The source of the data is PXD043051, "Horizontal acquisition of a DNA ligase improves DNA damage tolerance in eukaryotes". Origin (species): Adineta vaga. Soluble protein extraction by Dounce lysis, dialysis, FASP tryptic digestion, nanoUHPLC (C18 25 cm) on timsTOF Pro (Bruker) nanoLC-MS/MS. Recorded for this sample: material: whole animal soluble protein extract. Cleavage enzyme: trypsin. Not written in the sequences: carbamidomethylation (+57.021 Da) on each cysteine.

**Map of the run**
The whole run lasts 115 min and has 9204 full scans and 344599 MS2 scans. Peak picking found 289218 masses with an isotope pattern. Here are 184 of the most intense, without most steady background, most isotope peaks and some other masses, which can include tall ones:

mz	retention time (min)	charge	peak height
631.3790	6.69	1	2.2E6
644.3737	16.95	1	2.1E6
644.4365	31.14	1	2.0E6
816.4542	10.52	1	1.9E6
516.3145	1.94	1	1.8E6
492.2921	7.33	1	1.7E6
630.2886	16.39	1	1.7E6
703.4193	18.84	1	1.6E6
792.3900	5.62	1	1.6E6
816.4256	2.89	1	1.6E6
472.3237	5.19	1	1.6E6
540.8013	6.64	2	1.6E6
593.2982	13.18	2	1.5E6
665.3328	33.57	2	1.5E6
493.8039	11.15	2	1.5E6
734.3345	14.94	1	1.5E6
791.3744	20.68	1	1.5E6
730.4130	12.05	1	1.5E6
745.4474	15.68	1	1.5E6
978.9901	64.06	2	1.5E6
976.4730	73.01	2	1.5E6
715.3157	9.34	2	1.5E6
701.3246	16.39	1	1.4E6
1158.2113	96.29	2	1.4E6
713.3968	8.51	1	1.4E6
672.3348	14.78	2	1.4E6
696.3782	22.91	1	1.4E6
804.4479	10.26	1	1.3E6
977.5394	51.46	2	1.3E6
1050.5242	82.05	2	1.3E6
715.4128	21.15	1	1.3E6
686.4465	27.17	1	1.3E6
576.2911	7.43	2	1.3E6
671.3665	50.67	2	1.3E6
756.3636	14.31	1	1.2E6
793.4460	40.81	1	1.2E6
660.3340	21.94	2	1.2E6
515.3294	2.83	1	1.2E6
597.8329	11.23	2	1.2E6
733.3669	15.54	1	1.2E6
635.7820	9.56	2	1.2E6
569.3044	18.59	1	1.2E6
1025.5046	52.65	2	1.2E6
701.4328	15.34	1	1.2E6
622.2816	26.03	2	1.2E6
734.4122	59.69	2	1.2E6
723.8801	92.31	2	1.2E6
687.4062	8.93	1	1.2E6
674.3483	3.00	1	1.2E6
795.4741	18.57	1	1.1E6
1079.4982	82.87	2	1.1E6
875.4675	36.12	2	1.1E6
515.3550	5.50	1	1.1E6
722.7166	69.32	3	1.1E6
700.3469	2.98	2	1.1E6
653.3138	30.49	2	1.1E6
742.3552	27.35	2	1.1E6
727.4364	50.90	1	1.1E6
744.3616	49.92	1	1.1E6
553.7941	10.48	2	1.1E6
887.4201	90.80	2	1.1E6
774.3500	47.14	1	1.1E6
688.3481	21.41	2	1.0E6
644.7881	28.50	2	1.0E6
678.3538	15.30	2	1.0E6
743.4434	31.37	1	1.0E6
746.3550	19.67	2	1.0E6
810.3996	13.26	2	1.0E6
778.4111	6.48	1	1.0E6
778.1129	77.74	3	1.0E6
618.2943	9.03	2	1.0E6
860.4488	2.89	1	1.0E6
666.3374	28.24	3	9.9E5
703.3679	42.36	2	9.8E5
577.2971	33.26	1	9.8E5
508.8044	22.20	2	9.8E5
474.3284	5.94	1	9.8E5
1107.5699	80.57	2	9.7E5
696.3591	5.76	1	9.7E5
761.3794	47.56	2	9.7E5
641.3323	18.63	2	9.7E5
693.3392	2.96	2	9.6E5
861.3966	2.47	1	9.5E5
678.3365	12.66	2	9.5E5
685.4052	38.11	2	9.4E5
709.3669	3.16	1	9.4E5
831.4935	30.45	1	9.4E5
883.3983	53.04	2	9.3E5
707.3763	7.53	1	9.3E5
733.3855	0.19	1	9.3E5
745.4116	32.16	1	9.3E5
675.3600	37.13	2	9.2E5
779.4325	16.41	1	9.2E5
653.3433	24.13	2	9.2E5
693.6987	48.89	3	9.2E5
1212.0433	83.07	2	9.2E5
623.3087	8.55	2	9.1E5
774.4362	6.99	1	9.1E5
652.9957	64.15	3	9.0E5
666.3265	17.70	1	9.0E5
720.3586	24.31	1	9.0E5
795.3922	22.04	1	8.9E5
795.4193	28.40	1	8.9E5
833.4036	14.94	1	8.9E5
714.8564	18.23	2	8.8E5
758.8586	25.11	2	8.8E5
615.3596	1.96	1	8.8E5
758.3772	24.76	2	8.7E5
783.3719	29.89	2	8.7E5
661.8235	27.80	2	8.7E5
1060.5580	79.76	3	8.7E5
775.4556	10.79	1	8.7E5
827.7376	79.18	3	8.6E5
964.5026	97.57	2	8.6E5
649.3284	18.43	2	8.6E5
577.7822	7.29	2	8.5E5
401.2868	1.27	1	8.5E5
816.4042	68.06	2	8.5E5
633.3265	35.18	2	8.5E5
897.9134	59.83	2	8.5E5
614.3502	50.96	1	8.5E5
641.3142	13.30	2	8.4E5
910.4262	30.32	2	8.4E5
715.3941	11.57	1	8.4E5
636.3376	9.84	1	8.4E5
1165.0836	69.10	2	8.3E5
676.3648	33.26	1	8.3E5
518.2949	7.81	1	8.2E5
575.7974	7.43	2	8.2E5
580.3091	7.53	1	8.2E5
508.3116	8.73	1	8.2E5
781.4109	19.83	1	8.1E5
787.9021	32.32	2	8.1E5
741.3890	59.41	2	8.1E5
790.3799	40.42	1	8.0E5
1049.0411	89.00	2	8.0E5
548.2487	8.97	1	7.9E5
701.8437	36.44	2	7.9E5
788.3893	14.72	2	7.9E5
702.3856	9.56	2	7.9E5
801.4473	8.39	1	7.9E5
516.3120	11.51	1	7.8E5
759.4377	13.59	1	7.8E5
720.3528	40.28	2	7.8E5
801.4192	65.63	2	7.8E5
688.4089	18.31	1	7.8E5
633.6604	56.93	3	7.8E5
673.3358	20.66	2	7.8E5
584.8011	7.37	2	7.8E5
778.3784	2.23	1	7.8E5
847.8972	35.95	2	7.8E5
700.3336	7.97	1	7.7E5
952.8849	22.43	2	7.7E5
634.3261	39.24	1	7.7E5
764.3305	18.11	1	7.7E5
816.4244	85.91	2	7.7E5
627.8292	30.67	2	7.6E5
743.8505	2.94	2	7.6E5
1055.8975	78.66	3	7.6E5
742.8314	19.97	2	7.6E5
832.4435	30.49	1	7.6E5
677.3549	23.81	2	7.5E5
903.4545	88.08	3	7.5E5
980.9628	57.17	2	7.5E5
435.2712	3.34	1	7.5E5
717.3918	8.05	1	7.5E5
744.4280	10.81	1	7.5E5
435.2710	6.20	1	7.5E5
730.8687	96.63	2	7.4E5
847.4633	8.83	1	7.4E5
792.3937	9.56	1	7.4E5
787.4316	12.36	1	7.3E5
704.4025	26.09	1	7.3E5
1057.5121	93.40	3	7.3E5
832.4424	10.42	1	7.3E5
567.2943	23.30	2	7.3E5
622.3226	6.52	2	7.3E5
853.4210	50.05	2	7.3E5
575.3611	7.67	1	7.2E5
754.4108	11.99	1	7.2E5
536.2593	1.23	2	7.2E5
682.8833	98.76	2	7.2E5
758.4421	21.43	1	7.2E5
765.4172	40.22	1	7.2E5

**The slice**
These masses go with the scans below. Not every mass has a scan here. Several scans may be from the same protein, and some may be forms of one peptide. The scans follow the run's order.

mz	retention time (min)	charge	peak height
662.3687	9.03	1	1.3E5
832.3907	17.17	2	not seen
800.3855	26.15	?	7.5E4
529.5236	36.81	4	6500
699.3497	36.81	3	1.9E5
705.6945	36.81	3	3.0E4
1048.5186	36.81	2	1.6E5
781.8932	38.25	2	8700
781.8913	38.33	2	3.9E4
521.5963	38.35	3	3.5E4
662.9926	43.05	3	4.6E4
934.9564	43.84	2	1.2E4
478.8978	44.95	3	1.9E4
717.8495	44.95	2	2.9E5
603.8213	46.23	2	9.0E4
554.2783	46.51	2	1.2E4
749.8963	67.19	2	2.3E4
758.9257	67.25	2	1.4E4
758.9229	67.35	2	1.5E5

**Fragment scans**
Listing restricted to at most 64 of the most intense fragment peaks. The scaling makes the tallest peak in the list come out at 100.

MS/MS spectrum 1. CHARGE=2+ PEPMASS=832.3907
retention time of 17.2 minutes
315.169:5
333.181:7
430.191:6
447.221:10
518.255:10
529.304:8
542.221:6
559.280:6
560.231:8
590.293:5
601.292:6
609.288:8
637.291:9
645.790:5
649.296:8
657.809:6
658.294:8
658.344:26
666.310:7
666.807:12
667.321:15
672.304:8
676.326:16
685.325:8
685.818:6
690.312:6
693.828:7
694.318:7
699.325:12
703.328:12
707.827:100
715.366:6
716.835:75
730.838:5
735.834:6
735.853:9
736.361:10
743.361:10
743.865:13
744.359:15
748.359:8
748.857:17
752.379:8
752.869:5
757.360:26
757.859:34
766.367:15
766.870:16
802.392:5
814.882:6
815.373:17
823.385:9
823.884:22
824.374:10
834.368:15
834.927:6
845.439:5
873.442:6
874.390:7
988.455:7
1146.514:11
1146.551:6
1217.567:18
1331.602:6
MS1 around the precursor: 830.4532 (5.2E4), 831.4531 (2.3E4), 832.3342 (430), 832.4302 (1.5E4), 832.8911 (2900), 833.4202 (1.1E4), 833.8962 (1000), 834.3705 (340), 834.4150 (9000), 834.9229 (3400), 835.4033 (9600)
Candidate sequences:
  VKETAADSADSAANTVN | 99%
Fragment annotation: 315.17 is y3-H2O | 333.18 is y3 | 430.19 is y4-NH3 | 447.22 is y4 | 518.26 is y5 | 529.30 is b5 | 609.29 is b13++ | 666.31 is b14++ | 676.33 is y7 | 707.83 is b15-H2O++ | 715.37 is b7 | 716.84 is b15++ | 757.36 is b16-H2O++ | 757.86 is b16-NH3++ | 766.37 is b16++ | 766.87 is b16++ iso1 | 802.39 is b8 | 823.39 is precursor-H2O++ | 823.88 is precursor-NH3++ | 845.44 is a9 | 873.44 is b9 | 988.46 is b10 | 1146.51 is b12 | 1217.57 is b13 | 1331.60 is b14

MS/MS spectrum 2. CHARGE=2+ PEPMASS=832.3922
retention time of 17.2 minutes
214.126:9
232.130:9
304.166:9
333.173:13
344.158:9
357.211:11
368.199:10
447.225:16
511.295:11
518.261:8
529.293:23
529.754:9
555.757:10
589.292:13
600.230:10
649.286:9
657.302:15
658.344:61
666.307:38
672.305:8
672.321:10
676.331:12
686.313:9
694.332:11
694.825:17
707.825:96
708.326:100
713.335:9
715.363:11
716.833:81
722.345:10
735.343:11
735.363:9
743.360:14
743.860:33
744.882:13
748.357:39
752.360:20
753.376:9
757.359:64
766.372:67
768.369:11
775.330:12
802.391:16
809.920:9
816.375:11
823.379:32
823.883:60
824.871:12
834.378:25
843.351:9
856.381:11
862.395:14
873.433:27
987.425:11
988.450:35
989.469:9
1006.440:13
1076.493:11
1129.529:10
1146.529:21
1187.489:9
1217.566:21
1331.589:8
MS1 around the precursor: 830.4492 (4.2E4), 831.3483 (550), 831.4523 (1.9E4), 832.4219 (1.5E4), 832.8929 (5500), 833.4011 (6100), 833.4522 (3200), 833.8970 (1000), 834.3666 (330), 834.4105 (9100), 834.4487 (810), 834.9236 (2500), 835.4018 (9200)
The same precursor as scan 1 and at about the same time. Recurring here: scan 1's b14, b14++, b15++, b16++, y3, y4, y5 and y7.
Candidate sequences:
  VKETAADSADSAANTVN | 99%
Fragment annotation: 232.13 is y2 | 333.17 is y3 | 344.16 is SAAN internal | 357.21 is b3 | 447.23 is y4 | 511.30 is b5-H2O | 518.26 is y5 | 529.29 is b5 | 589.29 is y6 | 657.30 is b14-H2O++ | 666.31 is b14++ | 676.33 is y7 | 707.83 is b15-H2O++ | 708.33 is b15-NH3++ | 715.36 is b7 | 716.83 is b15++ | 757.36 is b16-H2O++ | 766.37 is b16++ | 802.39 is b8 | 823.38 is precursor-H2O++ | 823.88 is precursor-NH3++ | 862.40 is y9 | 873.43 is b9 | 988.45 is b10 | 1146.53 is b12 | 1217.57 is b13 | 1331.59 is b14

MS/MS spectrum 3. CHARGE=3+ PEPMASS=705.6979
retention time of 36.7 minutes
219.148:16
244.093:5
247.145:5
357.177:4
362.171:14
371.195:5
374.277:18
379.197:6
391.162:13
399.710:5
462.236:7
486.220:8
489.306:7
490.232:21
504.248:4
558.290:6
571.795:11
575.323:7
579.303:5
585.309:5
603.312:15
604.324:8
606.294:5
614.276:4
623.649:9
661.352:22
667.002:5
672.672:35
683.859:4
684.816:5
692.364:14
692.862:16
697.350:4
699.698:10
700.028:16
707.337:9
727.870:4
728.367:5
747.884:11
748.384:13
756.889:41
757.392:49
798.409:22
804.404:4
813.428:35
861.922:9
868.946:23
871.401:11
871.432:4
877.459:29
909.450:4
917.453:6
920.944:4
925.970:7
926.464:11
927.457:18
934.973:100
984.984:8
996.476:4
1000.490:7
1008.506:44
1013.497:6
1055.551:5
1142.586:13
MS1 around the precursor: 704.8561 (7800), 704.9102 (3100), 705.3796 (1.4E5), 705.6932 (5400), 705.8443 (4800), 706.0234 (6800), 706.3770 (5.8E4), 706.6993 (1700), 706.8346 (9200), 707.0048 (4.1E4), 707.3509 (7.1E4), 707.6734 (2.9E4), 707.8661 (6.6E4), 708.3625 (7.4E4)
Candidate sequences:
  VFDQIEQISKEHGDDVKK | 99%
Fragment annotation: 219.15 is a2 | 244.09 is DQ internal | 247.15 is b2 | 357.18 is DQI internal | 362.17 is b3 | 371.20 is QIE internal | 374.28 is y3 | 391.16 is FDQ internal | 399.71 is y7++ | 462.24 is a4 | 486.22 is DQIE internal | 489.31 is y4 | 490.23 is b4 | 504.25 is FDQI internal | 571.80 is y10++ | 575.32 is a5 | 585.31 is b5-H2O | 603.31 is b5 | 604.32 is y5 | 623.65 is y16+++ | 661.35 is y6 | 672.67 is y17+++ | 683.86 is y12-NH3++ | 692.36 is y12++ | 692.86 is y12++ iso1 | 699.70 is precursor-H2O+++ | 700.03 is precursor-NH3+++ | 727.87 is b12++ | 728.37 is b12++ iso1 | 747.88 is y13-H2O++ | 748.38 is y13-NH3++ | 756.89 is y13++ | 757.39 is y13++ iso1 | 798.41 is y7 | 813.43 is y14++ | 868.95 is y15-NH3++ | 871.40 is b15++ | 877.46 is y15++ | 909.45 is y8-H2O | 920.94 is b16++ | 925.97 is y16-H2O++ | 926.46 is y16-NH3++ | 927.46 is y8 | 934.97 is y16++ | 984.98 is b17++ | 1008.51 is y17++ | 1055.55 is y9 | 1142.59 is y10

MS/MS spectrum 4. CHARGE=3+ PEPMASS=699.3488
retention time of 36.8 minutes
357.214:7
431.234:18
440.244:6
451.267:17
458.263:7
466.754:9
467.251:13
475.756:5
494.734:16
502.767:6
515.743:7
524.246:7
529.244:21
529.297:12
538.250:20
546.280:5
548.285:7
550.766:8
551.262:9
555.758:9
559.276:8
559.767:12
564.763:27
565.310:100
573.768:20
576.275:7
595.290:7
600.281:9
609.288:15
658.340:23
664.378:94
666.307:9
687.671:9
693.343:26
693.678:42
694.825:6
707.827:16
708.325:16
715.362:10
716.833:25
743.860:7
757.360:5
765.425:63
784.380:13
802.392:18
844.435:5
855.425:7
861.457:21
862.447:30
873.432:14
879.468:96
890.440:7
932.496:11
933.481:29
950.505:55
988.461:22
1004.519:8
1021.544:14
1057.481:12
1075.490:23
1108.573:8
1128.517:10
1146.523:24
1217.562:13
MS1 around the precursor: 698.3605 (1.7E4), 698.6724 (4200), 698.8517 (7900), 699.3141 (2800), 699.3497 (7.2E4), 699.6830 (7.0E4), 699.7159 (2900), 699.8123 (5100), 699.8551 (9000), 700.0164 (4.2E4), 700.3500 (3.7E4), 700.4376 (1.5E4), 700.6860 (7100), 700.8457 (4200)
Against scan 2, the neutral mass is about 432.25 Da heavier. The peaks in common include that scan's b7, b8, b9, b10, b12, b13, b14++ and b15++. Shifted by that mass: scan 2's y2 to 664.38 (y5 here), y3 to 765.43 (y6 here), y4 to 879.47 (y7 here), y5 to 950.51 (y8 here), y6 to 1021.54 (y9 here).
Candidate sequences:
  VKETAADSADSAANTVNYLR | 99%
Fragment annotation: 357.21 is b3 | 431.23 is y7-H2O++ | 451.27 is y3 | 458.26 is b4 | 466.75 is y8-H2O++ | 475.76 is y8++ | 494.73 is b10++ | 502.77 is y9-NH3++ | 529.24 is b11-H2O++ | 529.30 is b5 | 538.25 is b11++ | 546.28 is y10-NH3++ | 548.29 is y4-NH3 | 564.76 is b12-H2O++ | 565.31 is y4 | 573.77 is b12++ | 600.28 is b13-H2O++ | 609.29 is b13++ | 664.38 is y5 | 666.31 is b14++ | 693.34 is precursor-H2O+++ | 693.68 is precursor-NH3+++ | 707.83 is b15-H2O++ | 708.33 is b15-NH3++ | 715.36 is b7 | 716.83 is b15++ | 757.36 is b16-H2O++ | 765.43 is y6 | 784.38 is y15++ | 802.39 is b8 | 855.43 is b9-H2O | 861.46 is y7-H2O | 862.45 is y7-NH3 | 873.43 is b9 | 879.47 is y7 | 932.50 is y8-H2O | 933.48 is y8-NH3 | 950.51 is y8 | 988.46 is b10 | 1004.52 is y9-NH3 | 1021.54 is y9 | 1057.48 is b11-H2O | 1075.49 is b11 | 1108.57 is y10 | 1128.52 is b12-H2O | 1146.52 is b12 | 1217.56 is b13

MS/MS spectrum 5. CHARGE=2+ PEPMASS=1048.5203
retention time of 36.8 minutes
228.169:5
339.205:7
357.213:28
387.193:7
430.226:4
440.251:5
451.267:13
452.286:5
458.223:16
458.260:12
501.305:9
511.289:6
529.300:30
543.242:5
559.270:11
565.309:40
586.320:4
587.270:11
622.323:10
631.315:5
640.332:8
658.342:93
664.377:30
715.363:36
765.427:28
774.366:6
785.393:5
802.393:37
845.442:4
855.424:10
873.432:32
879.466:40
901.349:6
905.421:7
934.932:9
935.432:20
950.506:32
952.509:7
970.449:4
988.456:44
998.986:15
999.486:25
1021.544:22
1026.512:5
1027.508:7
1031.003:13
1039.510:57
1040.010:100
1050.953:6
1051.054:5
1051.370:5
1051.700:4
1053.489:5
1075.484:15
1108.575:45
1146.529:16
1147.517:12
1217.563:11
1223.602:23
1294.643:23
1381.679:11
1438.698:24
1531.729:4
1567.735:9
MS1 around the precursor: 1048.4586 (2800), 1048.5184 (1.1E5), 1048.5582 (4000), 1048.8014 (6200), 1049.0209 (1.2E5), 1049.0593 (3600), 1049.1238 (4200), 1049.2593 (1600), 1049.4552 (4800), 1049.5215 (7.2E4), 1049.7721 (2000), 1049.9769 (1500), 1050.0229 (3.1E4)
The same neutral mass as scan 4, in a different charge state and at about the same time. Recurring here: that scan's y3, y4, y5, y6, y7, y8, y9 and y10.
Candidate sequences:
  VKETAADSADSAANTVNYLR | 99%
Fragment annotation: 228.17 is b2 | 339.21 is b3-H2O | 357.21 is b3 | 430.23 is KETA internal | 440.25 is b4-H2O | 451.27 is y3 | 458.26 is b4 | 501.31 is a5 | 511.29 is b5-H2O | 529.30 is b5 | 565.31 is y4 | 664.38 is y5 | 715.36 is b7 | 765.43 is y6 | 802.39 is b8 | 845.44 is a9 | 855.42 is b9-H2O | 873.43 is b9 | 879.47 is y7 | 934.93 is y18++ | 935.43 is y18++ iso1 | 950.51 is y8 | 970.45 is b10-H2O | 988.46 is b10 | 998.99 is y19++ | 999.49 is y19++ iso1 | 1021.54 is y9 | 1039.51 is precursor-H2O++ | 1040.01 is precursor-NH3++ | 1075.48 is b11 | 1108.58 is y10 | 1146.53 is b12 | 1217.56 is b13 | 1223.60 is y11 | 1294.64 is y12 | 1381.68 is y13 | 1531.73 is b16 | 1567.74 is y15

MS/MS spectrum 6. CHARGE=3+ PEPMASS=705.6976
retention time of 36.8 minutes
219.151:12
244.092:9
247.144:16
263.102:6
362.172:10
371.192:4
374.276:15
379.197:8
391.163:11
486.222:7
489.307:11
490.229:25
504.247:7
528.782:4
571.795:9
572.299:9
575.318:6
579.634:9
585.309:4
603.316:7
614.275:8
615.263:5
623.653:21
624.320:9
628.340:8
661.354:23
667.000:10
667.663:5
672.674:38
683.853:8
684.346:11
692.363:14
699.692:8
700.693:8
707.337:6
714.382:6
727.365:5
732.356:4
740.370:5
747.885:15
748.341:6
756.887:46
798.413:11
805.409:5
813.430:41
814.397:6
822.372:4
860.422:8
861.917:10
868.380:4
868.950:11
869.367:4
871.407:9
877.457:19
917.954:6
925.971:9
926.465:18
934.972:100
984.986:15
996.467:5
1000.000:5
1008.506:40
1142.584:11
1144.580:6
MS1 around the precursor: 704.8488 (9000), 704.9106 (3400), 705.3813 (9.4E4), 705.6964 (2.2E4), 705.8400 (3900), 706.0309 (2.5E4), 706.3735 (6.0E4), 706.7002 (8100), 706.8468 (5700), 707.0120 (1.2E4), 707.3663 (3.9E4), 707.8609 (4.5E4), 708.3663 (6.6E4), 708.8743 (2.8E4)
The same precursor as scan 3 and at about the same time. The peaks in common include that scan's y12++, y13++, y14++, y15++, y16++, y16+++, y17++ and y17+++.
Candidate sequences:
  VFDQIEQISKEHGDDVKK | 99%
Fragment annotation: 219.15 is a2 | 244.09 is DQ internal | 247.14 is b2 | 263.10 is FD internal | 362.17 is b3 | 371.19 is QIE internal | 374.28 is y3 | 391.16 is FDQ internal | 486.22 is DQIE internal | 489.31 is y4 | 490.23 is b4 | 504.25 is FDQI internal | 571.80 is y10++ | 572.30 is y10++ iso1 | 575.32 is a5 | 585.31 is b5-H2O | 603.32 is b5 | 623.65 is y16+++ | 628.34 is y11++ | 661.35 is y6 | 672.67 is y17+++ | 683.85 is y12-NH3++ | 692.36 is y12++ | 699.69 is precursor-H2O+++ | 732.36 is b6 | 747.89 is y13-H2O++ | 756.89 is y13++ | 798.41 is y7 | 813.43 is y14++ | 860.42 is b7 | 868.95 is y15-NH3++ | 871.41 is b15++ | 877.46 is y15++ | 925.97 is y16-H2O++ | 926.47 is y16-NH3++ | 934.97 is y16++ | 984.99 is b17++ | 1000.00 is y17-NH3++ | 1008.51 is y17++ | 1142.58 is y10

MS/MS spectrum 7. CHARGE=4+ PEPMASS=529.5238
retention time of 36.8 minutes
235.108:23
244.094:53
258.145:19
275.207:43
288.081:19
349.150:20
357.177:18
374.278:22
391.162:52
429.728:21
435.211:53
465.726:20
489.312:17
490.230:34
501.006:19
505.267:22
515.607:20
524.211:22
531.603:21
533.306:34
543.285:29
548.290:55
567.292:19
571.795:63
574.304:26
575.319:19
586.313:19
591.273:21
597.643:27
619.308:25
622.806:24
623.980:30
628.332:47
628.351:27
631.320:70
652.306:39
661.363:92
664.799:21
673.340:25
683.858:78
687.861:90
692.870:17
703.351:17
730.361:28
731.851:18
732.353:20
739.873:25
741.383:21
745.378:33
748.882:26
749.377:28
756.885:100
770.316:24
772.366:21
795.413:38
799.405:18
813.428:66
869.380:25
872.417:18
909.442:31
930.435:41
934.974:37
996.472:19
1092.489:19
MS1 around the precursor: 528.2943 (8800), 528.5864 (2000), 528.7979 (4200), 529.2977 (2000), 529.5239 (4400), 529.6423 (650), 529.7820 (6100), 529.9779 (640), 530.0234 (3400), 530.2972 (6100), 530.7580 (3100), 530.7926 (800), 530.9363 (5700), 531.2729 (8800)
The same neutral mass as scan 6, at another charge and at about the same time. The peaks in common include scan 6's y3, y4, y6, y10++, y11++, y13++, y14++ and y16++.
Candidate sequences:
  VFDQIEQISKEHGDDVKK | 99%
Fragment annotation: 275.21 is y2 | 288.08 is GDD internal | 357.18 is DQI internal | 374.28 is y3 | 391.16 is FDQ internal | 489.31 is y4 | 490.23 is b4 | 571.80 is y10++ | 586.31 is y5-H2O | 628.33 is y11++ | 661.36 is y6 | 683.86 is y12-NH3++ | 732.35 is b6 | 756.89 is y13++ | 813.43 is y14++ | 909.44 is y8-H2O | 934.97 is y16++

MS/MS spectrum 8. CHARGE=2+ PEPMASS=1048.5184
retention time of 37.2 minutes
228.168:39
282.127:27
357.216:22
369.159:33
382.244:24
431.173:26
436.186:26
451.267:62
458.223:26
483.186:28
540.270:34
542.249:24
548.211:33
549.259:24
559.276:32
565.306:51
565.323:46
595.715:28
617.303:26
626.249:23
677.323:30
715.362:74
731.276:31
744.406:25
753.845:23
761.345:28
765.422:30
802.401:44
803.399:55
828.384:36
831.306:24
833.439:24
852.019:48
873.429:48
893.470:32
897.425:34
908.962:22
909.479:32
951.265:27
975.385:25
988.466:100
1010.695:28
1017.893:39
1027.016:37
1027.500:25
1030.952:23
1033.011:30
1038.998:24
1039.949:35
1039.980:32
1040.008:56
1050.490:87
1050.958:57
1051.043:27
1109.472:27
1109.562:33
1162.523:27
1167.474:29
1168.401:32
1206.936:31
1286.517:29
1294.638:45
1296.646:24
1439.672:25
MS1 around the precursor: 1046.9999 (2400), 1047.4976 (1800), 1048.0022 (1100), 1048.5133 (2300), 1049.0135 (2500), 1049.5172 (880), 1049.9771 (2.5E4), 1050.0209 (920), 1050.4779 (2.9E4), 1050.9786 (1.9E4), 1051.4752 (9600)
The same neutral mass as scan 4, at another charge and at about the same time. Shared peaks include scan 4's b3, b7, b8, b9, b10, y3, y4 and y6.
Candidate sequences:
  VKETAADSADSAANTVNYLR | 90%
Fragment annotation: 228.17 is b2 | 357.22 is b3 | 451.27 is y3 | 565.31 is y4 | 715.36 is b7 | 765.42 is y6 | 802.40 is b8 | 873.43 is b9 | 988.47 is b10 | 1040.01 is precursor-NH3++ | 1294.64 is y12

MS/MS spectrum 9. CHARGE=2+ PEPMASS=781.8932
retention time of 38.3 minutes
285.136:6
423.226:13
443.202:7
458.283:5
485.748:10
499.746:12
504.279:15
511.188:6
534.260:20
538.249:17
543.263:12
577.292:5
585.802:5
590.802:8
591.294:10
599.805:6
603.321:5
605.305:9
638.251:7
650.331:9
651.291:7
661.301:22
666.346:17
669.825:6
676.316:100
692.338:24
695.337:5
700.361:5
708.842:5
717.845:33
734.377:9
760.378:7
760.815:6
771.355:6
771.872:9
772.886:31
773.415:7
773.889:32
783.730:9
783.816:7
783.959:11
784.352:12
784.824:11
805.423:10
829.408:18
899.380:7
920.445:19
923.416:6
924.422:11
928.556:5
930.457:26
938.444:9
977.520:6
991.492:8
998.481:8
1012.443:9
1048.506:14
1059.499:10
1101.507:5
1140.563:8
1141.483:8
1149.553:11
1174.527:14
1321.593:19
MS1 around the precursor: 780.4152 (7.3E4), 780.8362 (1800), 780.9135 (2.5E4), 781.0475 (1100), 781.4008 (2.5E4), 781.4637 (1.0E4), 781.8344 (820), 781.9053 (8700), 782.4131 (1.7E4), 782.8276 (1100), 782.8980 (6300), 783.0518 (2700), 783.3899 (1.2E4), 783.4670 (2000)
Candidate sequences:
  KIFDETYKDFEK | 99%
Fragment annotation: 423.23 is y3 | 504.28 is b4 | 538.25 is y4 | 661.30 is y10++ | 666.35 is y5 | 708.84 is b11++ | 717.85 is y11++ | 734.38 is b6 | 772.89 is precursor-H2O++ | 829.41 is y6 | 930.46 is y7 | 1059.50 is y8 | 1140.56 is b9 | 1174.53 is y9 | 1321.59 is y10

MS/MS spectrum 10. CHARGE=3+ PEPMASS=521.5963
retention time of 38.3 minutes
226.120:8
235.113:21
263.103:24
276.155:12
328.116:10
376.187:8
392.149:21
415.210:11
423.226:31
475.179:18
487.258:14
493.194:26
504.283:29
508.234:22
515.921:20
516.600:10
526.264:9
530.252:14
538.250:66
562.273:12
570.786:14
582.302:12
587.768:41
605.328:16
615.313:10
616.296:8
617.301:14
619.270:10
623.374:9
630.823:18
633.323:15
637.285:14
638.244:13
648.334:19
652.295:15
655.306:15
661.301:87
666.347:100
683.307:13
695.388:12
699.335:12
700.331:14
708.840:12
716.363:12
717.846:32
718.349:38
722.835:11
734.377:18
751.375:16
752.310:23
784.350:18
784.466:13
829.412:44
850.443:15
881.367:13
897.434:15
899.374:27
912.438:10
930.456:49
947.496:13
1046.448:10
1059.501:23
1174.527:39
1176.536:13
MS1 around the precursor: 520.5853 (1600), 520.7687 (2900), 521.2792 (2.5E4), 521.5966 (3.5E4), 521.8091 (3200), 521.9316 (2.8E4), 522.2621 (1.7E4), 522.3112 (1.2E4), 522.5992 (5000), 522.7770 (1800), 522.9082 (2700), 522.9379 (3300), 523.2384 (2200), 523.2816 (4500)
The same neutral mass as scan 9, at another charge and at about the same time. Recurring here: that scan's y4, y5, y6, y7, y8, y9, y10++ and y11++.
Candidate sequences:
  KIFDETYKDFEK | 99%
Fragment annotation: 263.10 is FD internal | 276.16 is y2 | 376.19 is IFD internal | 392.15 is FDE internal | 415.21 is y6++ | 423.23 is y3 | 487.26 is b4-NH3 | 493.19 is FDET internal | 504.28 is b4 | 515.92 is precursor-NH3+++ | 530.25 is y8++ | 538.25 is y4 | 562.27 is b9-NH3++ | 570.79 is b9++ | 587.77 is y9++ | 605.33 is a5 | 615.31 is b5-H2O | 616.30 is b5-NH3 | 633.32 is b5 | 648.33 is y5-H2O | 652.30 is y10-H2O++ | 661.30 is y10++ | 666.35 is y5 | 700.33 is b11-NH3++ | 708.84 is b11++ | 716.36 is b6-H2O | 717.85 is y11++ | 718.35 is y11++ iso1 | 734.38 is b6 | 829.41 is y6 | 897.43 is b7 | 912.44 is y7-H2O | 930.46 is y7 | 1059.50 is y8 | 1174.53 is y9

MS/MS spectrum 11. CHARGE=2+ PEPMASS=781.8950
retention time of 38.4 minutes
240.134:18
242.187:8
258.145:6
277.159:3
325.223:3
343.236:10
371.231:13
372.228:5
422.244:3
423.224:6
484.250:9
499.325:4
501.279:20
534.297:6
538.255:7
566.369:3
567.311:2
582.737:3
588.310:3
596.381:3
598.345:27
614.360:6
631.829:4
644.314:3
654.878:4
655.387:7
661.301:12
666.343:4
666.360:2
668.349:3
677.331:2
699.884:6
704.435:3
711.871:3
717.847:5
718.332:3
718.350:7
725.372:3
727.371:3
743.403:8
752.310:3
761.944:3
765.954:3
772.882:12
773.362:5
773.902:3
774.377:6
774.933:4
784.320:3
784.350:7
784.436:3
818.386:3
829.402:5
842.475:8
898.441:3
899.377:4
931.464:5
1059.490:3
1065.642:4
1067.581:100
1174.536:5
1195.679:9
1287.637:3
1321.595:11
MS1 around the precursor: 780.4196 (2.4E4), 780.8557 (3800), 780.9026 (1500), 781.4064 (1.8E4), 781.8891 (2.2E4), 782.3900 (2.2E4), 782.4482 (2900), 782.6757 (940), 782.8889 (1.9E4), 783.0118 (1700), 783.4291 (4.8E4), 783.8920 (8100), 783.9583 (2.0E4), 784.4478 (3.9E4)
The same precursor as scan 9 and at about the same time. Recurring here: scan 9's y4, y5, y6, y8, y9, y10, y10++ and y11++.
Candidate sequences:
  KIFDETYKDFEK | 99%
Fragment annotation: 242.19 is b2 | 258.15 is y2-H2O | 372.23 is b3-NH3 | 423.22 is y3 | 538.26 is y4 | 644.31 is b10++ | 661.30 is y10++ | 666.34 is y5 | 717.85 is y11++ | 718.35 is y11++ iso1 | 772.88 is precursor-H2O++ | 773.36 is precursor-NH3++ | 829.40 is y6 | 1059.49 is y8 | 1174.54 is y9 | 1287.64 is b10 | 1321.60 is y10

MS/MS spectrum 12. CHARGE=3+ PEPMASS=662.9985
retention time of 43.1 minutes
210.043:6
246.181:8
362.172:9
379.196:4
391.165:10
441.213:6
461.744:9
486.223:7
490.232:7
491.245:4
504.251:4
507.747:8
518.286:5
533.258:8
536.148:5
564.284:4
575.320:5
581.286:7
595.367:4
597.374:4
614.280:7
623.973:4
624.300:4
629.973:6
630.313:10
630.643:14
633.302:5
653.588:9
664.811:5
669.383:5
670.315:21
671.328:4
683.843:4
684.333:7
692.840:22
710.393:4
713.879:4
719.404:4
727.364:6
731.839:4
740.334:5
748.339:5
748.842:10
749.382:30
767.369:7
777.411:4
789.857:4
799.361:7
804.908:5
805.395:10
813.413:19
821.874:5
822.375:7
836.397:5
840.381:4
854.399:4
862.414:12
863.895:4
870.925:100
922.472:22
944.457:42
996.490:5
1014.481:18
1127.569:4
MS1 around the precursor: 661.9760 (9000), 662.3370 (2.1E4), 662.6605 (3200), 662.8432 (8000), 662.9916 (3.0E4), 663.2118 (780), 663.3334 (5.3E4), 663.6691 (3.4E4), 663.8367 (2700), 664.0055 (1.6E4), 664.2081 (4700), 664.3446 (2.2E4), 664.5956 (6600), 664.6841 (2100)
Compared with scan 7, the neutral mass is about 128.09 Da lighter. Recurring here: scan 7's b4. Shifted by that mass, divided by the ion's charge: that scan's y3 to 246.18 (y2 here), y6 to 533.26 (y5 here), y10++ to 507.75 (y9++ here), y11++ to 564.28 (y10++ here), y13++ to 692.84 (y12++ here).
Candidate sequences:
  VFDQIEQISKEHGDDVK | 99%
Fragment annotation: 246.18 is y2 | 362.17 is b3 | 391.17 is FDQ internal | 486.22 is DQIE internal | 490.23 is b4 | 507.75 is y9++ | 533.26 is y5 | 564.28 is y10++ | 629.97 is y16+++ | 630.31 is y16+++ iso1 | 630.64 is y16+++ iso2 | 670.32 is y6 | 683.84 is y12-H2O++ | 684.33 is y12-NH3++ | 692.84 is y12++ | 749.38 is y13++ | 799.36 is y7 | 804.91 is y14-NH3++ | 813.41 is y14++ | 870.93 is y15++ | 944.46 is y16++ | 1014.48 is y9 | 1127.57 is y10
Probably mixed in: VHVTENSSVLPDDVLAHR (3+), giving 595.37 is y5 | 710.39 is y6 | 767.37 is b7 | 854.40 is b8 | 922.47 is y8

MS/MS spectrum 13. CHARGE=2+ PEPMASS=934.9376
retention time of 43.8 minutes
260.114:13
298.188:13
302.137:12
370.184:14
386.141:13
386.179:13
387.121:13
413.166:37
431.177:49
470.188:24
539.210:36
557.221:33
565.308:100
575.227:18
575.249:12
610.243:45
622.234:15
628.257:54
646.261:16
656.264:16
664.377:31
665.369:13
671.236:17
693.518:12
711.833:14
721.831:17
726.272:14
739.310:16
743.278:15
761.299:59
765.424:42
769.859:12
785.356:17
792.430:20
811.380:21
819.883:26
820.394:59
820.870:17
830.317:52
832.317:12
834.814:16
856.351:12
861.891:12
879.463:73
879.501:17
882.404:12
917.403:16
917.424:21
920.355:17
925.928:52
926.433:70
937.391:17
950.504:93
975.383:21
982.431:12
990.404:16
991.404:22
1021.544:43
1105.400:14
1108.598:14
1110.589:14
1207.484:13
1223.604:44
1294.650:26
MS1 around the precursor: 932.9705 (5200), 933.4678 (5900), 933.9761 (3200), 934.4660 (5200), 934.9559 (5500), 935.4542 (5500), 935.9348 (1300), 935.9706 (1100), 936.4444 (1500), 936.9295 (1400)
Relative to scan 8, the neutral mass is about 227.16 Da lighter. Recurring here: that scan's y4, y6 and y12. Moved by the same mass: scan 8's b8 to 575.23 (b6 here), b9 to 646.26 (b7 here), b10 to 761.30 (b8 here).
Candidate sequences:
  ETAADSADSAANTVNYLR | 99%
Fragment annotation: 302.14 is b3 | 470.19 is b5-H2O | 557.22 is b6-H2O | 565.31 is y4 | 575.23 is b6 | 628.26 is b7-H2O | 646.26 is b7 | 664.38 is y5 | 743.28 is b8-H2O | 761.30 is b8 | 765.42 is y6 | 811.38 is y16-NH3++ | 819.88 is y16++ | 830.32 is b9-H2O | 861.89 is y17-NH3++ | 879.46 is y7 | 925.93 is precursor-H2O++ | 926.43 is precursor-NH3++ | 950.50 is y8 | 990.40 is b11 | 1021.54 is y9 | 1223.60 is y11 | 1294.65 is y12

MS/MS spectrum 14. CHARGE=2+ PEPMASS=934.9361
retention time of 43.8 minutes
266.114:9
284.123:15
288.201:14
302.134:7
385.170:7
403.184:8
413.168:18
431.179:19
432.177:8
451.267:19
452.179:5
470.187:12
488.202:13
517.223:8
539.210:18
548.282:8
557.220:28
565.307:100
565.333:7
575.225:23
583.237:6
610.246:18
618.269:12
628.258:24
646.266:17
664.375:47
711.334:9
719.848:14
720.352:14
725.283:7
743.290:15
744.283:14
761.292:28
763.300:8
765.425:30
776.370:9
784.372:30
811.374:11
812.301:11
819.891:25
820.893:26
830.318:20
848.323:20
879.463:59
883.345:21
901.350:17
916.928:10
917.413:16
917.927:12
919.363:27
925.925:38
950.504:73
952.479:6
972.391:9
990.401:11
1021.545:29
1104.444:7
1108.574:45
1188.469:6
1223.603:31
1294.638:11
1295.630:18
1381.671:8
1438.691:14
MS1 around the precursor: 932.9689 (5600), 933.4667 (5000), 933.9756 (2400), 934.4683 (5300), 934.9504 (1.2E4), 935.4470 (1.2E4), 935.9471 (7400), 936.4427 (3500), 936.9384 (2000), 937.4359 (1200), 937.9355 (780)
The same precursor as scan 13 and at about the same time. Shared peaks include that scan's y5, y6, y7, y8, y9, y11, y12 and y16++.
Candidate sequences:
  ETAADSADSAANTVNYLR | 99%
Fragment annotation: 284.12 is b3-H2O | 288.20 is y2 | 302.13 is b3 | 451.27 is y3 | 470.19 is b5-H2O | 488.20 is b5 | 548.28 is y4-NH3 | 557.22 is b6-H2O | 565.31 is y4 | 575.23 is b6 | 618.27 is a7 | 628.26 is b7-H2O | 646.27 is b7 | 664.38 is y5 | 743.29 is b8-H2O | 761.29 is b8 | 765.43 is y6 | 784.37 is y15++ | 811.37 is y16-NH3++ | 819.89 is y16++ | 830.32 is b9-H2O | 848.32 is b9 | 879.46 is y7 | 901.35 is b10-H2O | 919.36 is b10 | 925.93 is precursor-H2O++ | 950.50 is y8 | 972.39 is b11-H2O | 990.40 is b11 | 1021.55 is y9 | 1104.44 is b12 | 1108.57 is y10 | 1188.47 is b13-NH3 | 1223.60 is y11 | 1294.64 is y12 | 1295.63 is y12 iso1 | 1381.67 is y13

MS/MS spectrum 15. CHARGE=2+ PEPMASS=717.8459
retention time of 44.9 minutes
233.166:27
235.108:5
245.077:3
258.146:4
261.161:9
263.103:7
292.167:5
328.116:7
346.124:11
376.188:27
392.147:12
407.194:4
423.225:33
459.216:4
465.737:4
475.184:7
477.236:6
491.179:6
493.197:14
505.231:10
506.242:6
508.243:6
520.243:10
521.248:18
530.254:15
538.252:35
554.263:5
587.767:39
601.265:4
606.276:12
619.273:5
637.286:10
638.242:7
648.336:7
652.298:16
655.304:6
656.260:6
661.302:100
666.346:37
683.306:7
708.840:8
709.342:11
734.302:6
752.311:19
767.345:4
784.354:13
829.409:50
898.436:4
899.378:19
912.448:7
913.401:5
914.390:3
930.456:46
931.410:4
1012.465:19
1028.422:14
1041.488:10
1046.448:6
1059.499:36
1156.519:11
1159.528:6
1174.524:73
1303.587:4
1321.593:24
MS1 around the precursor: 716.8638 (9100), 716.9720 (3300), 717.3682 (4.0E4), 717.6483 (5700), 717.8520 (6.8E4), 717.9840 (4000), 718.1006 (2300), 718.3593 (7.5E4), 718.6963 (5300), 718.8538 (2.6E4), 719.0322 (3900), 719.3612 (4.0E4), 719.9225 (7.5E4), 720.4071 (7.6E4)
Against scan 10, the neutral mass is about 128.09 Da lighter. The peaks in common include that scan's y5, y6, y7, y8, y8++, y9, y9++ and y10++. Moved by the same mass: scan 10's b4 to 376.19 (b3 here), b5 to 505.23 (b4 here), b6 to 606.28 (b5 here).
Candidate sequences:
  IFDETYKDFEK | 99%
Fragment annotation: 233.17 is a2 | 235.11 is FD-CO internal | 245.08 is DE internal | 258.15 is y2-H2O | 261.16 is b2 | 263.10 is FD internal | 292.17 is YK internal | 328.12 is DET-H2O internal | 346.12 is DET internal | 376.19 is b3 | 392.15 is FDE internal | 407.19 is YKD internal | 423.23 is y3 | 465.74 is y7++ | 477.24 is a4 | 493.20 is FDET internal | 505.23 is b4 | 508.24 is TYKD internal | 520.24 is y4-H2O | 521.25 is y8-H2O++ | 530.25 is y8++ | 538.25 is y4 | 554.26 is YKDF internal | 587.77 is y9++ | 606.28 is b5 | 648.34 is y5-H2O | 652.30 is y10-H2O++ | 661.30 is y10++ | 666.35 is y5 | 708.84 is precursor-H2O++ | 709.34 is precursor-H2O++ iso1 | 829.41 is y6 | 912.45 is y7-H2O | 930.46 is y7 | 1012.47 is b8 | 1041.49 is y8-H2O | 1059.50 is y8 | 1156.52 is y9-H2O | 1159.53 is b9 | 1174.52 is y9 | 1303.59 is y10-H2O | 1321.59 is y10

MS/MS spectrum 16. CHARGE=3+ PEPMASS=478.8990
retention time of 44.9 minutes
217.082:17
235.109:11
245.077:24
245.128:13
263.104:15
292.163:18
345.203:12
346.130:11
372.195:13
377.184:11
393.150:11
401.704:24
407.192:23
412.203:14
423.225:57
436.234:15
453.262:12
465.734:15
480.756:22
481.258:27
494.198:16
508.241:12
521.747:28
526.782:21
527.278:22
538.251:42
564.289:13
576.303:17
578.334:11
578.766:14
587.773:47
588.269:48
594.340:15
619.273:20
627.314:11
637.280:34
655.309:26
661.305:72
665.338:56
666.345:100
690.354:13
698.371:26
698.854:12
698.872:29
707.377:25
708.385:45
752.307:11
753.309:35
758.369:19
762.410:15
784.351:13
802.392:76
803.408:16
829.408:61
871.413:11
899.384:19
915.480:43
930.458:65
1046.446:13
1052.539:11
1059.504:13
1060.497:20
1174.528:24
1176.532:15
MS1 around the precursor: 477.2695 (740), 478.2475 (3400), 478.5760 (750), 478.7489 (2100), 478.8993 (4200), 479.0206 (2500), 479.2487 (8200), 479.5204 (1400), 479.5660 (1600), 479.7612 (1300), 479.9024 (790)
The same neutral mass as scan 15, at another charge and at about the same time. Shared peaks include that scan's y5, y6, y7, y7++, y8, y9, y9++ and y10++.
Candidate sequences:
  IFDETYKDFEK | 99%
Fragment annotation: 407.19 is YKD internal | 423.23 is y3 | 465.73 is y7++ | 508.24 is TYKD internal | 521.75 is y8-NH3++ | 538.25 is y4 | 578.77 is y9-H2O++ | 587.77 is y9++ | 588.27 is b5-H2O | 661.31 is y10++ | 666.35 is y5 | 829.41 is y6 | 930.46 is y7 | 1059.50 is y8 | 1174.53 is y9

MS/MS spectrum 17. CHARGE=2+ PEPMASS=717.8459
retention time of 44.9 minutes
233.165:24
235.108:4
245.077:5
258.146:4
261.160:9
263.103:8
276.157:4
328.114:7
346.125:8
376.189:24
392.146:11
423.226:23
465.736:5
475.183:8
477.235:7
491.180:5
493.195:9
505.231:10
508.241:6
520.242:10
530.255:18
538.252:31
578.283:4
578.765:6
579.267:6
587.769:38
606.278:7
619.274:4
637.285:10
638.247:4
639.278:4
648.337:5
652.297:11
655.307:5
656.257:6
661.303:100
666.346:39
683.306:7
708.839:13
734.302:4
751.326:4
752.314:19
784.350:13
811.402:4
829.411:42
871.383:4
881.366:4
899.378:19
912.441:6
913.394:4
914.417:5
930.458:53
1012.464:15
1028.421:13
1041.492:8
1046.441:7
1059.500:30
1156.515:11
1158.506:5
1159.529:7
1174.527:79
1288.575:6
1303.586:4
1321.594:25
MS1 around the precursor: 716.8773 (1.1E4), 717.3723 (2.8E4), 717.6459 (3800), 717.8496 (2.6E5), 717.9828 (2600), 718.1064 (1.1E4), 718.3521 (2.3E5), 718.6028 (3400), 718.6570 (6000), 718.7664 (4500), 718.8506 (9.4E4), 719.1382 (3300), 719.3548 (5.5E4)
The same precursor as scan 15 and at about the same time. Shared peaks include scan 15's y7, y7++, y8, y8++, y9, y9++, y10 and y10++.
Candidate sequences:
  IFDETYKDFEK | 99%
Fragment annotation: 233.17 is a2 | 235.11 is FD-CO internal | 245.08 is DE internal | 258.15 is y2-H2O | 261.16 is b2 | 263.10 is FD internal | 276.16 is y2 | 328.11 is DET-H2O internal | 346.13 is DET internal | 376.19 is b3 | 392.15 is FDE internal | 423.23 is y3 | 465.74 is y7++ | 477.24 is a4 | 493.20 is FDET internal | 505.23 is b4 | 508.24 is TYKD internal | 520.24 is y4-H2O | 530.26 is y8++ | 538.25 is y4 | 578.28 is a5 | 578.77 is y9-H2O++ | 579.27 is y9-H2O++ iso1 | 587.77 is y9++ | 606.28 is b5 | 648.34 is y5-H2O | 652.30 is y10-H2O++ | 661.30 is y10++ | 666.35 is y5 | 708.84 is precursor-H2O++ | 751.33 is b6-H2O | 811.40 is y6-H2O | 829.41 is y6 | 912.44 is y7-H2O | 930.46 is y7 | 1012.46 is b8 | 1041.49 is y8-H2O | 1059.50 is y8 | 1156.52 is y9-H2O | 1159.53 is b9 | 1174.53 is y9 | 1288.58 is b10 | 1303.59 is y10-H2O | 1321.59 is y10

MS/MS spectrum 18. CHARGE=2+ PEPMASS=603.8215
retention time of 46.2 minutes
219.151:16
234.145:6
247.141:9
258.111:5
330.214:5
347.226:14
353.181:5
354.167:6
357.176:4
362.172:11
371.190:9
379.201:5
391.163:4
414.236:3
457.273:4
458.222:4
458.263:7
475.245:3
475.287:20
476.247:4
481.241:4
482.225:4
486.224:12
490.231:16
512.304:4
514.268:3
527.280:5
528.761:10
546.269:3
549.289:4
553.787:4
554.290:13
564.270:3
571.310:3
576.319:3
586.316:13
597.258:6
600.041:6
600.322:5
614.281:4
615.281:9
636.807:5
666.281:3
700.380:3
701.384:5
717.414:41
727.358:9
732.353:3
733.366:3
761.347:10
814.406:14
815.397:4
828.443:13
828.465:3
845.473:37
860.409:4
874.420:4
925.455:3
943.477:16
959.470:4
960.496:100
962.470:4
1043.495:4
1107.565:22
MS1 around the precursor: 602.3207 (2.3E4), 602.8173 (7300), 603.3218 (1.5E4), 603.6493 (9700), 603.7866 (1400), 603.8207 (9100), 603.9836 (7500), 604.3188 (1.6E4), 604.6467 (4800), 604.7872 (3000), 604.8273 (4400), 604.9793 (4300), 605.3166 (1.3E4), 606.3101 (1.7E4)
Relative to scan 12, the neutral mass is about 780.35 Da lighter. Recurring here: that scan's b3 and b4. Shifted by that mass, divided by the ion's charge: scan 12's y10 to 347.23 (y3 here), y16++ to 554.29 (y9++ here).
Candidate sequences:
  VFDQIEQISK | 99%
Fragment annotation: 219.15 is a2 | 234.15 is y2 | 247.14 is b2 | 347.23 is y3 | 353.18 is QIE-H2O internal | 357.18 is DQI internal | 362.17 is b3 | 371.19 is QIE internal | 391.16 is FDQ internal | 414.24 is y7-H2O++ | 457.27 is y4-H2O | 458.22 is EQIS internal | 458.26 is y4-NH3 | 475.29 is y4 | 490.23 is b4 | 554.29 is y9++ | 586.32 is y5-H2O | 700.38 is y6-NH3 | 717.41 is y6 | 732.35 is b6 | 828.44 is y7-NH3 | 845.47 is y7 | 860.41 is b7 | 943.48 is y8-NH3 | 960.50 is y8 | 1043.50 is b9-NH3 | 1107.57 is y9

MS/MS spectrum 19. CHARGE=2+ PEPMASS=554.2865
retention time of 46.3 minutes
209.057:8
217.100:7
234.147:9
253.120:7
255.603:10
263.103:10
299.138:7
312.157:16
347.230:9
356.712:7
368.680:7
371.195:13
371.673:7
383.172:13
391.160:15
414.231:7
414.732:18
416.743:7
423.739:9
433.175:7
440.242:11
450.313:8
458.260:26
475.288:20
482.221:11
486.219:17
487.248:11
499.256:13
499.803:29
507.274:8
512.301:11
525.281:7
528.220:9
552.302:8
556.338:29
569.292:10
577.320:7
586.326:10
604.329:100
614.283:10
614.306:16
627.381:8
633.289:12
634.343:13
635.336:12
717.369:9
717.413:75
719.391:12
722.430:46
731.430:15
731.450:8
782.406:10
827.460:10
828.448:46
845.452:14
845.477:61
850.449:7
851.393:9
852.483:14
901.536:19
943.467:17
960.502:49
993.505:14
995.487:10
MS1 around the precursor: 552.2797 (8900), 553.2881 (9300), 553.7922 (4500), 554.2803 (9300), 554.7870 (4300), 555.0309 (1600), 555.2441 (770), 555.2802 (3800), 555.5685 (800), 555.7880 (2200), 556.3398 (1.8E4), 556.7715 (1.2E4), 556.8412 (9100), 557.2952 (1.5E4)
Against scan 18, the neutral mass is about 99.07 Da lighter. Shared peaks include scan 18's y2, y3, y4, y6, y7 and y8. Shifted by that mass: that scan's b3 to 263.10 (b2 here), b4 to 391.16 (b3 here), b6 to 633.29 (b5 here).
Candidate sequences:
  FDQIEQISK | 99%
Fragment annotation: 234.15 is y2 | 263.10 is b2 | 347.23 is y3 | 371.20 is QIE internal | 391.16 is b3 | 414.23 is y7-H2O++ | 414.73 is y7-NH3++ | 458.26 is y4-NH3 | 475.29 is y4 | 486.22 is DQIE internal | 586.33 is y5-H2O | 604.33 is y5 | 633.29 is b5 | 717.41 is y6 | 827.46 is y7-H2O | 828.45 is y7-NH3 | 845.48 is y7 | 943.47 is b8-H2O | 960.50 is y8

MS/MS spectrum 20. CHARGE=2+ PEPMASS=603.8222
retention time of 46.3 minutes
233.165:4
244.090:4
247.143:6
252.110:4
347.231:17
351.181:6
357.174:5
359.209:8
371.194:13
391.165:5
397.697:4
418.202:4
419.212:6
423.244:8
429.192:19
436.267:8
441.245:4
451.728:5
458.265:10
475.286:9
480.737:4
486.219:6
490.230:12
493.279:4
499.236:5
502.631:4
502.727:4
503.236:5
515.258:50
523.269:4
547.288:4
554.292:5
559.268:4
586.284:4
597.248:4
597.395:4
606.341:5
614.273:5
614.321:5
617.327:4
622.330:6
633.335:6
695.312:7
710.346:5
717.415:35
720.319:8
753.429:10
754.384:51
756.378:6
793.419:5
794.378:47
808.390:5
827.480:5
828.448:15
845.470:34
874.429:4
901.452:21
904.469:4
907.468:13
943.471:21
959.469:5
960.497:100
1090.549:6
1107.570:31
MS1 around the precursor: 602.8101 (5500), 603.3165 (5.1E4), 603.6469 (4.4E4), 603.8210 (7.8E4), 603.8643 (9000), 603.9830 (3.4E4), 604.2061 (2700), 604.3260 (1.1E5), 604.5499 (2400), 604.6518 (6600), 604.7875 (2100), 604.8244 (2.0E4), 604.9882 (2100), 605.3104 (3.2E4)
Same precursor as scan 18 and at about the same time. Shared peaks include that scan's b4, y3, y4, y6, y7, y8, y9 and y9++.
Candidate sequences:
  VFDQIEQISK | 99%
Fragment annotation: 247.14 is b2 | 347.23 is y3 | 357.17 is DQI internal | 359.21 is y6++ | 371.19 is QIE internal | 423.24 is y7++ | 458.27 is y4-NH3 | 475.29 is y4 | 486.22 is DQIE internal | 490.23 is b4 | 554.29 is y9++ | 586.28 is b5-NH3 | 717.42 is y6 | 828.45 is y7-NH3 | 845.47 is y7 | 943.47 is y8-NH3 | 960.50 is y8 | 1090.55 is y9-NH3 | 1107.57 is y9

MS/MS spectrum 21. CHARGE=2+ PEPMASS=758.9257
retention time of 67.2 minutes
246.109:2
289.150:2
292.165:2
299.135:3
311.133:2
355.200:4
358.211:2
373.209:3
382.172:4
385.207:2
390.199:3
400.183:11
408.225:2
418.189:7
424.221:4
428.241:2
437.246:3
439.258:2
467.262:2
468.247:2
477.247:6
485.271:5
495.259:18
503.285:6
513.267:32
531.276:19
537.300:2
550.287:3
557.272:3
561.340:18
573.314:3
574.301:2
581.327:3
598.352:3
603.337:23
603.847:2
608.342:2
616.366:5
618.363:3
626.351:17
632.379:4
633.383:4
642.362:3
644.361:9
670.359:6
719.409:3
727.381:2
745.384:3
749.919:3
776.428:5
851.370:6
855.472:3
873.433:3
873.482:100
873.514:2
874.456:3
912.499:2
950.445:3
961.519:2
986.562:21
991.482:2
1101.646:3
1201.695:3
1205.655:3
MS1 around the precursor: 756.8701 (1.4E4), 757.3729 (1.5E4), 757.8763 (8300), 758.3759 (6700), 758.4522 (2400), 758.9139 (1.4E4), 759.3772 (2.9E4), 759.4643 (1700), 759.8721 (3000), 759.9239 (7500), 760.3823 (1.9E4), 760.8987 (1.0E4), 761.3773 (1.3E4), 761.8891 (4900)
Candidate sequences:
  SASATLIPGSAPFLGK | 99%
Fragment annotation: 246.11 is b3 | 299.14 is b4-H2O | 355.20 is IPGS internal | 358.21 is PFL internal | 373.21 is SATL internal | 390.20 is a5 | 400.18 is b5-H2O | 418.19 is b5 | 428.24 is y9-H2O++ | 437.25 is y9++ | 485.27 is y10-NH3++ | 503.29 is a6 | 513.27 is b6-H2O | 531.28 is b6 | 557.27 is PGSAPF internal | 561.34 is y5 | 616.37 is a7 | 626.35 is b7-H2O | 632.38 is y6 | 644.36 is b7 | 719.41 is y7 | 749.92 is precursor-H2O++ | 776.43 is y8 | 855.47 is y9-H2O | 873.48 is y9 | 986.56 is y10

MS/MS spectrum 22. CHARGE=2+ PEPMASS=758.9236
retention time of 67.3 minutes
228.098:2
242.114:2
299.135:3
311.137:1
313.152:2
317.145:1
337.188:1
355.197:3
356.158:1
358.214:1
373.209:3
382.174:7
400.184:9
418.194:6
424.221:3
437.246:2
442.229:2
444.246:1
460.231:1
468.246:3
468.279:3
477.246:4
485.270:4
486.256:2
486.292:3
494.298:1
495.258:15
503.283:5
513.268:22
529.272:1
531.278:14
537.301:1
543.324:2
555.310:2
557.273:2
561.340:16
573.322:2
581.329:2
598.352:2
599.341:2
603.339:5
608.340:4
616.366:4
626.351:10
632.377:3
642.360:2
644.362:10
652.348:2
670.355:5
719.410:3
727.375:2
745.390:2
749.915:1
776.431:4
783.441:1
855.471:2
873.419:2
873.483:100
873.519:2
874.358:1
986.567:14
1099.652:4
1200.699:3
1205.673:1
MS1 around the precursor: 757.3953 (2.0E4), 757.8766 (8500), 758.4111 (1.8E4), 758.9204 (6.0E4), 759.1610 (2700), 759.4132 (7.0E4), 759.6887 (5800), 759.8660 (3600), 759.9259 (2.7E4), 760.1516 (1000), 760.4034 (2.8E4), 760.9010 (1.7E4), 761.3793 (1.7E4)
Same precursor as scan 21 and at about the same time. Recurring here: that scan's b7, y5, y6, y7, y8, y9, y9++ and y10.
Candidate sequences:
  SASATLIPGSAPFLGK | 99%
Fragment annotation: 228.10 is b3-H2O | 242.11 is PGS internal | 299.14 is b4-H2O | 313.15 is PGSA internal | 317.15 is b4 | 355.20 is IPGS internal | 358.21 is PFL internal | 373.21 is SATL internal | 400.18 is b5-H2O | 418.19 is b5 | 437.25 is y9++ | 485.27 is y10-NH3++ | 503.28 is a6 | 513.27 is b6-H2O | 531.28 is b6 | 557.27 is PGSAPF internal | 561.34 is y5 | 616.37 is a7 | 626.35 is b7-H2O | 632.38 is y6 | 644.36 is b7 | 719.41 is y7 | 749.92 is precursor-H2O++ | 776.43 is y8 | 855.47 is y9-H2O | 873.48 is y9 | 986.57 is y10 | 1099.65 is y11 | 1200.70 is y12

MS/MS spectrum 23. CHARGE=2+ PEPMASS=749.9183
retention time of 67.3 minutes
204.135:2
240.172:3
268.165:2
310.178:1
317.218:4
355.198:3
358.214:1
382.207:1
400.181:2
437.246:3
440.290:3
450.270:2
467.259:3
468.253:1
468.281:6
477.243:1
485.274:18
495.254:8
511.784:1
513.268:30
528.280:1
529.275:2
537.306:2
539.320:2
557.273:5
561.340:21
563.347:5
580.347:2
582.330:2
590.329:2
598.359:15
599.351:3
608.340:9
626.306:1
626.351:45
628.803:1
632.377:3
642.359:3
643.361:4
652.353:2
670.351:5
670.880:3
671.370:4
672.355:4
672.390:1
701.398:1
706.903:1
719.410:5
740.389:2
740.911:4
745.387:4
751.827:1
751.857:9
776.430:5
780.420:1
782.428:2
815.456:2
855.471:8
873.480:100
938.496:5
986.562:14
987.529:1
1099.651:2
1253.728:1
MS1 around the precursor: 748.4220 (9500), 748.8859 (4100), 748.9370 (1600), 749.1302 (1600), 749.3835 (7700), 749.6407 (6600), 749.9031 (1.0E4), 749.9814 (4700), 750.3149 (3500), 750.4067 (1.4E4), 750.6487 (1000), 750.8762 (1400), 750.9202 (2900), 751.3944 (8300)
Relative to scan 22, this peptide measures about 18.01 Da lighter. The peaks in common include that scan's y5, y6, y7, y8, y9, y9++, y10 and y11. Moved by the same mass: that scan's b5 to 400.18, b6 to 513.27, b7 to 626.35.
Candidate sequences:
  SASAT(-18.01)LIPGSAPFLGK | 65%
  SAS(-18.01)ATLIPGSAPFLGK | 20%
  something unlisted | 15%
Fragment annotation under the best match: 204.14 is y2 | 268.17 is AT(-18.01)L internal | 317.22 is y3 | 355.20 is SAT(-18.01)L internal | 358.21 is PFL internal | 400.18 is b5 | 437.25 is y9++ | 485.27 is y10-NH3++ | 495.25 is b6-H2O | 513.27 is b6 | 557.27 is PGSAPF internal | 561.34 is y5 | 598.36 is a7 | 608.34 is b7-H2O | 626.35 is b7 | 632.38 is y6 | 670.88 is y14++ | 701.40 is y7-H2O | 719.41 is y7 | 740.91 is precursor-H2O++ | 776.43 is y8 | 780.42 is b9 | 855.47 is y9-H2O | 873.48 is y9 | 938.50 is b11 | 986.56 is y10 | 1099.65 is y11 | 1253.73 is y13

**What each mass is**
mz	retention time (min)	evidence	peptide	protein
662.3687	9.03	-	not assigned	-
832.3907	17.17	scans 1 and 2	VKETAADSADSAANTVN	a variant or close relative of Uncharacterized protein (A0A815RS00)
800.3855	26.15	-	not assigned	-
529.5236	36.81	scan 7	VFDQIEQISKEHGDDVKK	Uncharacterized protein (A0A815RS00)
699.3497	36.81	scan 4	VKETAADSADSAANTVNYLR	a variant or close relative of Uncharacterized protein (A0A815RS00)
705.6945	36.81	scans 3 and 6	VFDQIEQISKEHGDDVKK	Uncharacterized protein (A0A815RS00)
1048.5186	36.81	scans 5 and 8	VKETAADSADSAANTVNYLR	a variant or close relative of Uncharacterized protein (A0A815RS00)
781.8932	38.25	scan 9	KIFDETYKDFEK	Uncharacterized protein (A0A815RS00)
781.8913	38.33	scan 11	KIFDETYKDFEK	Uncharacterized protein (A0A815RS00)
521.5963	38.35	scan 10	KIFDETYKDFEK	Uncharacterized protein (A0A815RS00)
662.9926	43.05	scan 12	VFDQIEQISKEHGDDVK	Uncharacterized protein (A0A815RS00)
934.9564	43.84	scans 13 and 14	ETAADSADSAANTVNYLR	a variant or close relative of Uncharacterized protein (A0A815RS00)
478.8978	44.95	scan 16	IFDETYKDFEK	Uncharacterized protein (A0A815RS00)
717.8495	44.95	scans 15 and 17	IFDETYKDFEK	Uncharacterized protein (A0A815RS00)
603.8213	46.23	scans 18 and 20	VFDQIEQISK	Uncharacterized protein (A0A815RS00)
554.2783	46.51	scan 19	FDQIEQISK	Uncharacterized protein (A0A815RS00)
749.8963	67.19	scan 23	SASAT(-18.01)LIPGSAPFLGK (site uncertain)	Uncharacterized protein (A0A815RS00)
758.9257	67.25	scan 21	SASATLIPGSAPFLGK	Uncharacterized protein (A0A815RS00)
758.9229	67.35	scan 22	SASATLIPGSAPFLGK	Uncharacterized protein (A0A815RS00)

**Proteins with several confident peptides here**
- Scans 1, 2, 3, 4, 5, 6, 7, 8, 9, 10, 11, 12, 13, 14, 15, 16, 17, 18, 19, 20, 21, 22 and 23: 10 peptides of Uncharacterized protein (EDS130_LOCUS11460, A0A815RS00, Adineta ricciae) or of its close relatives.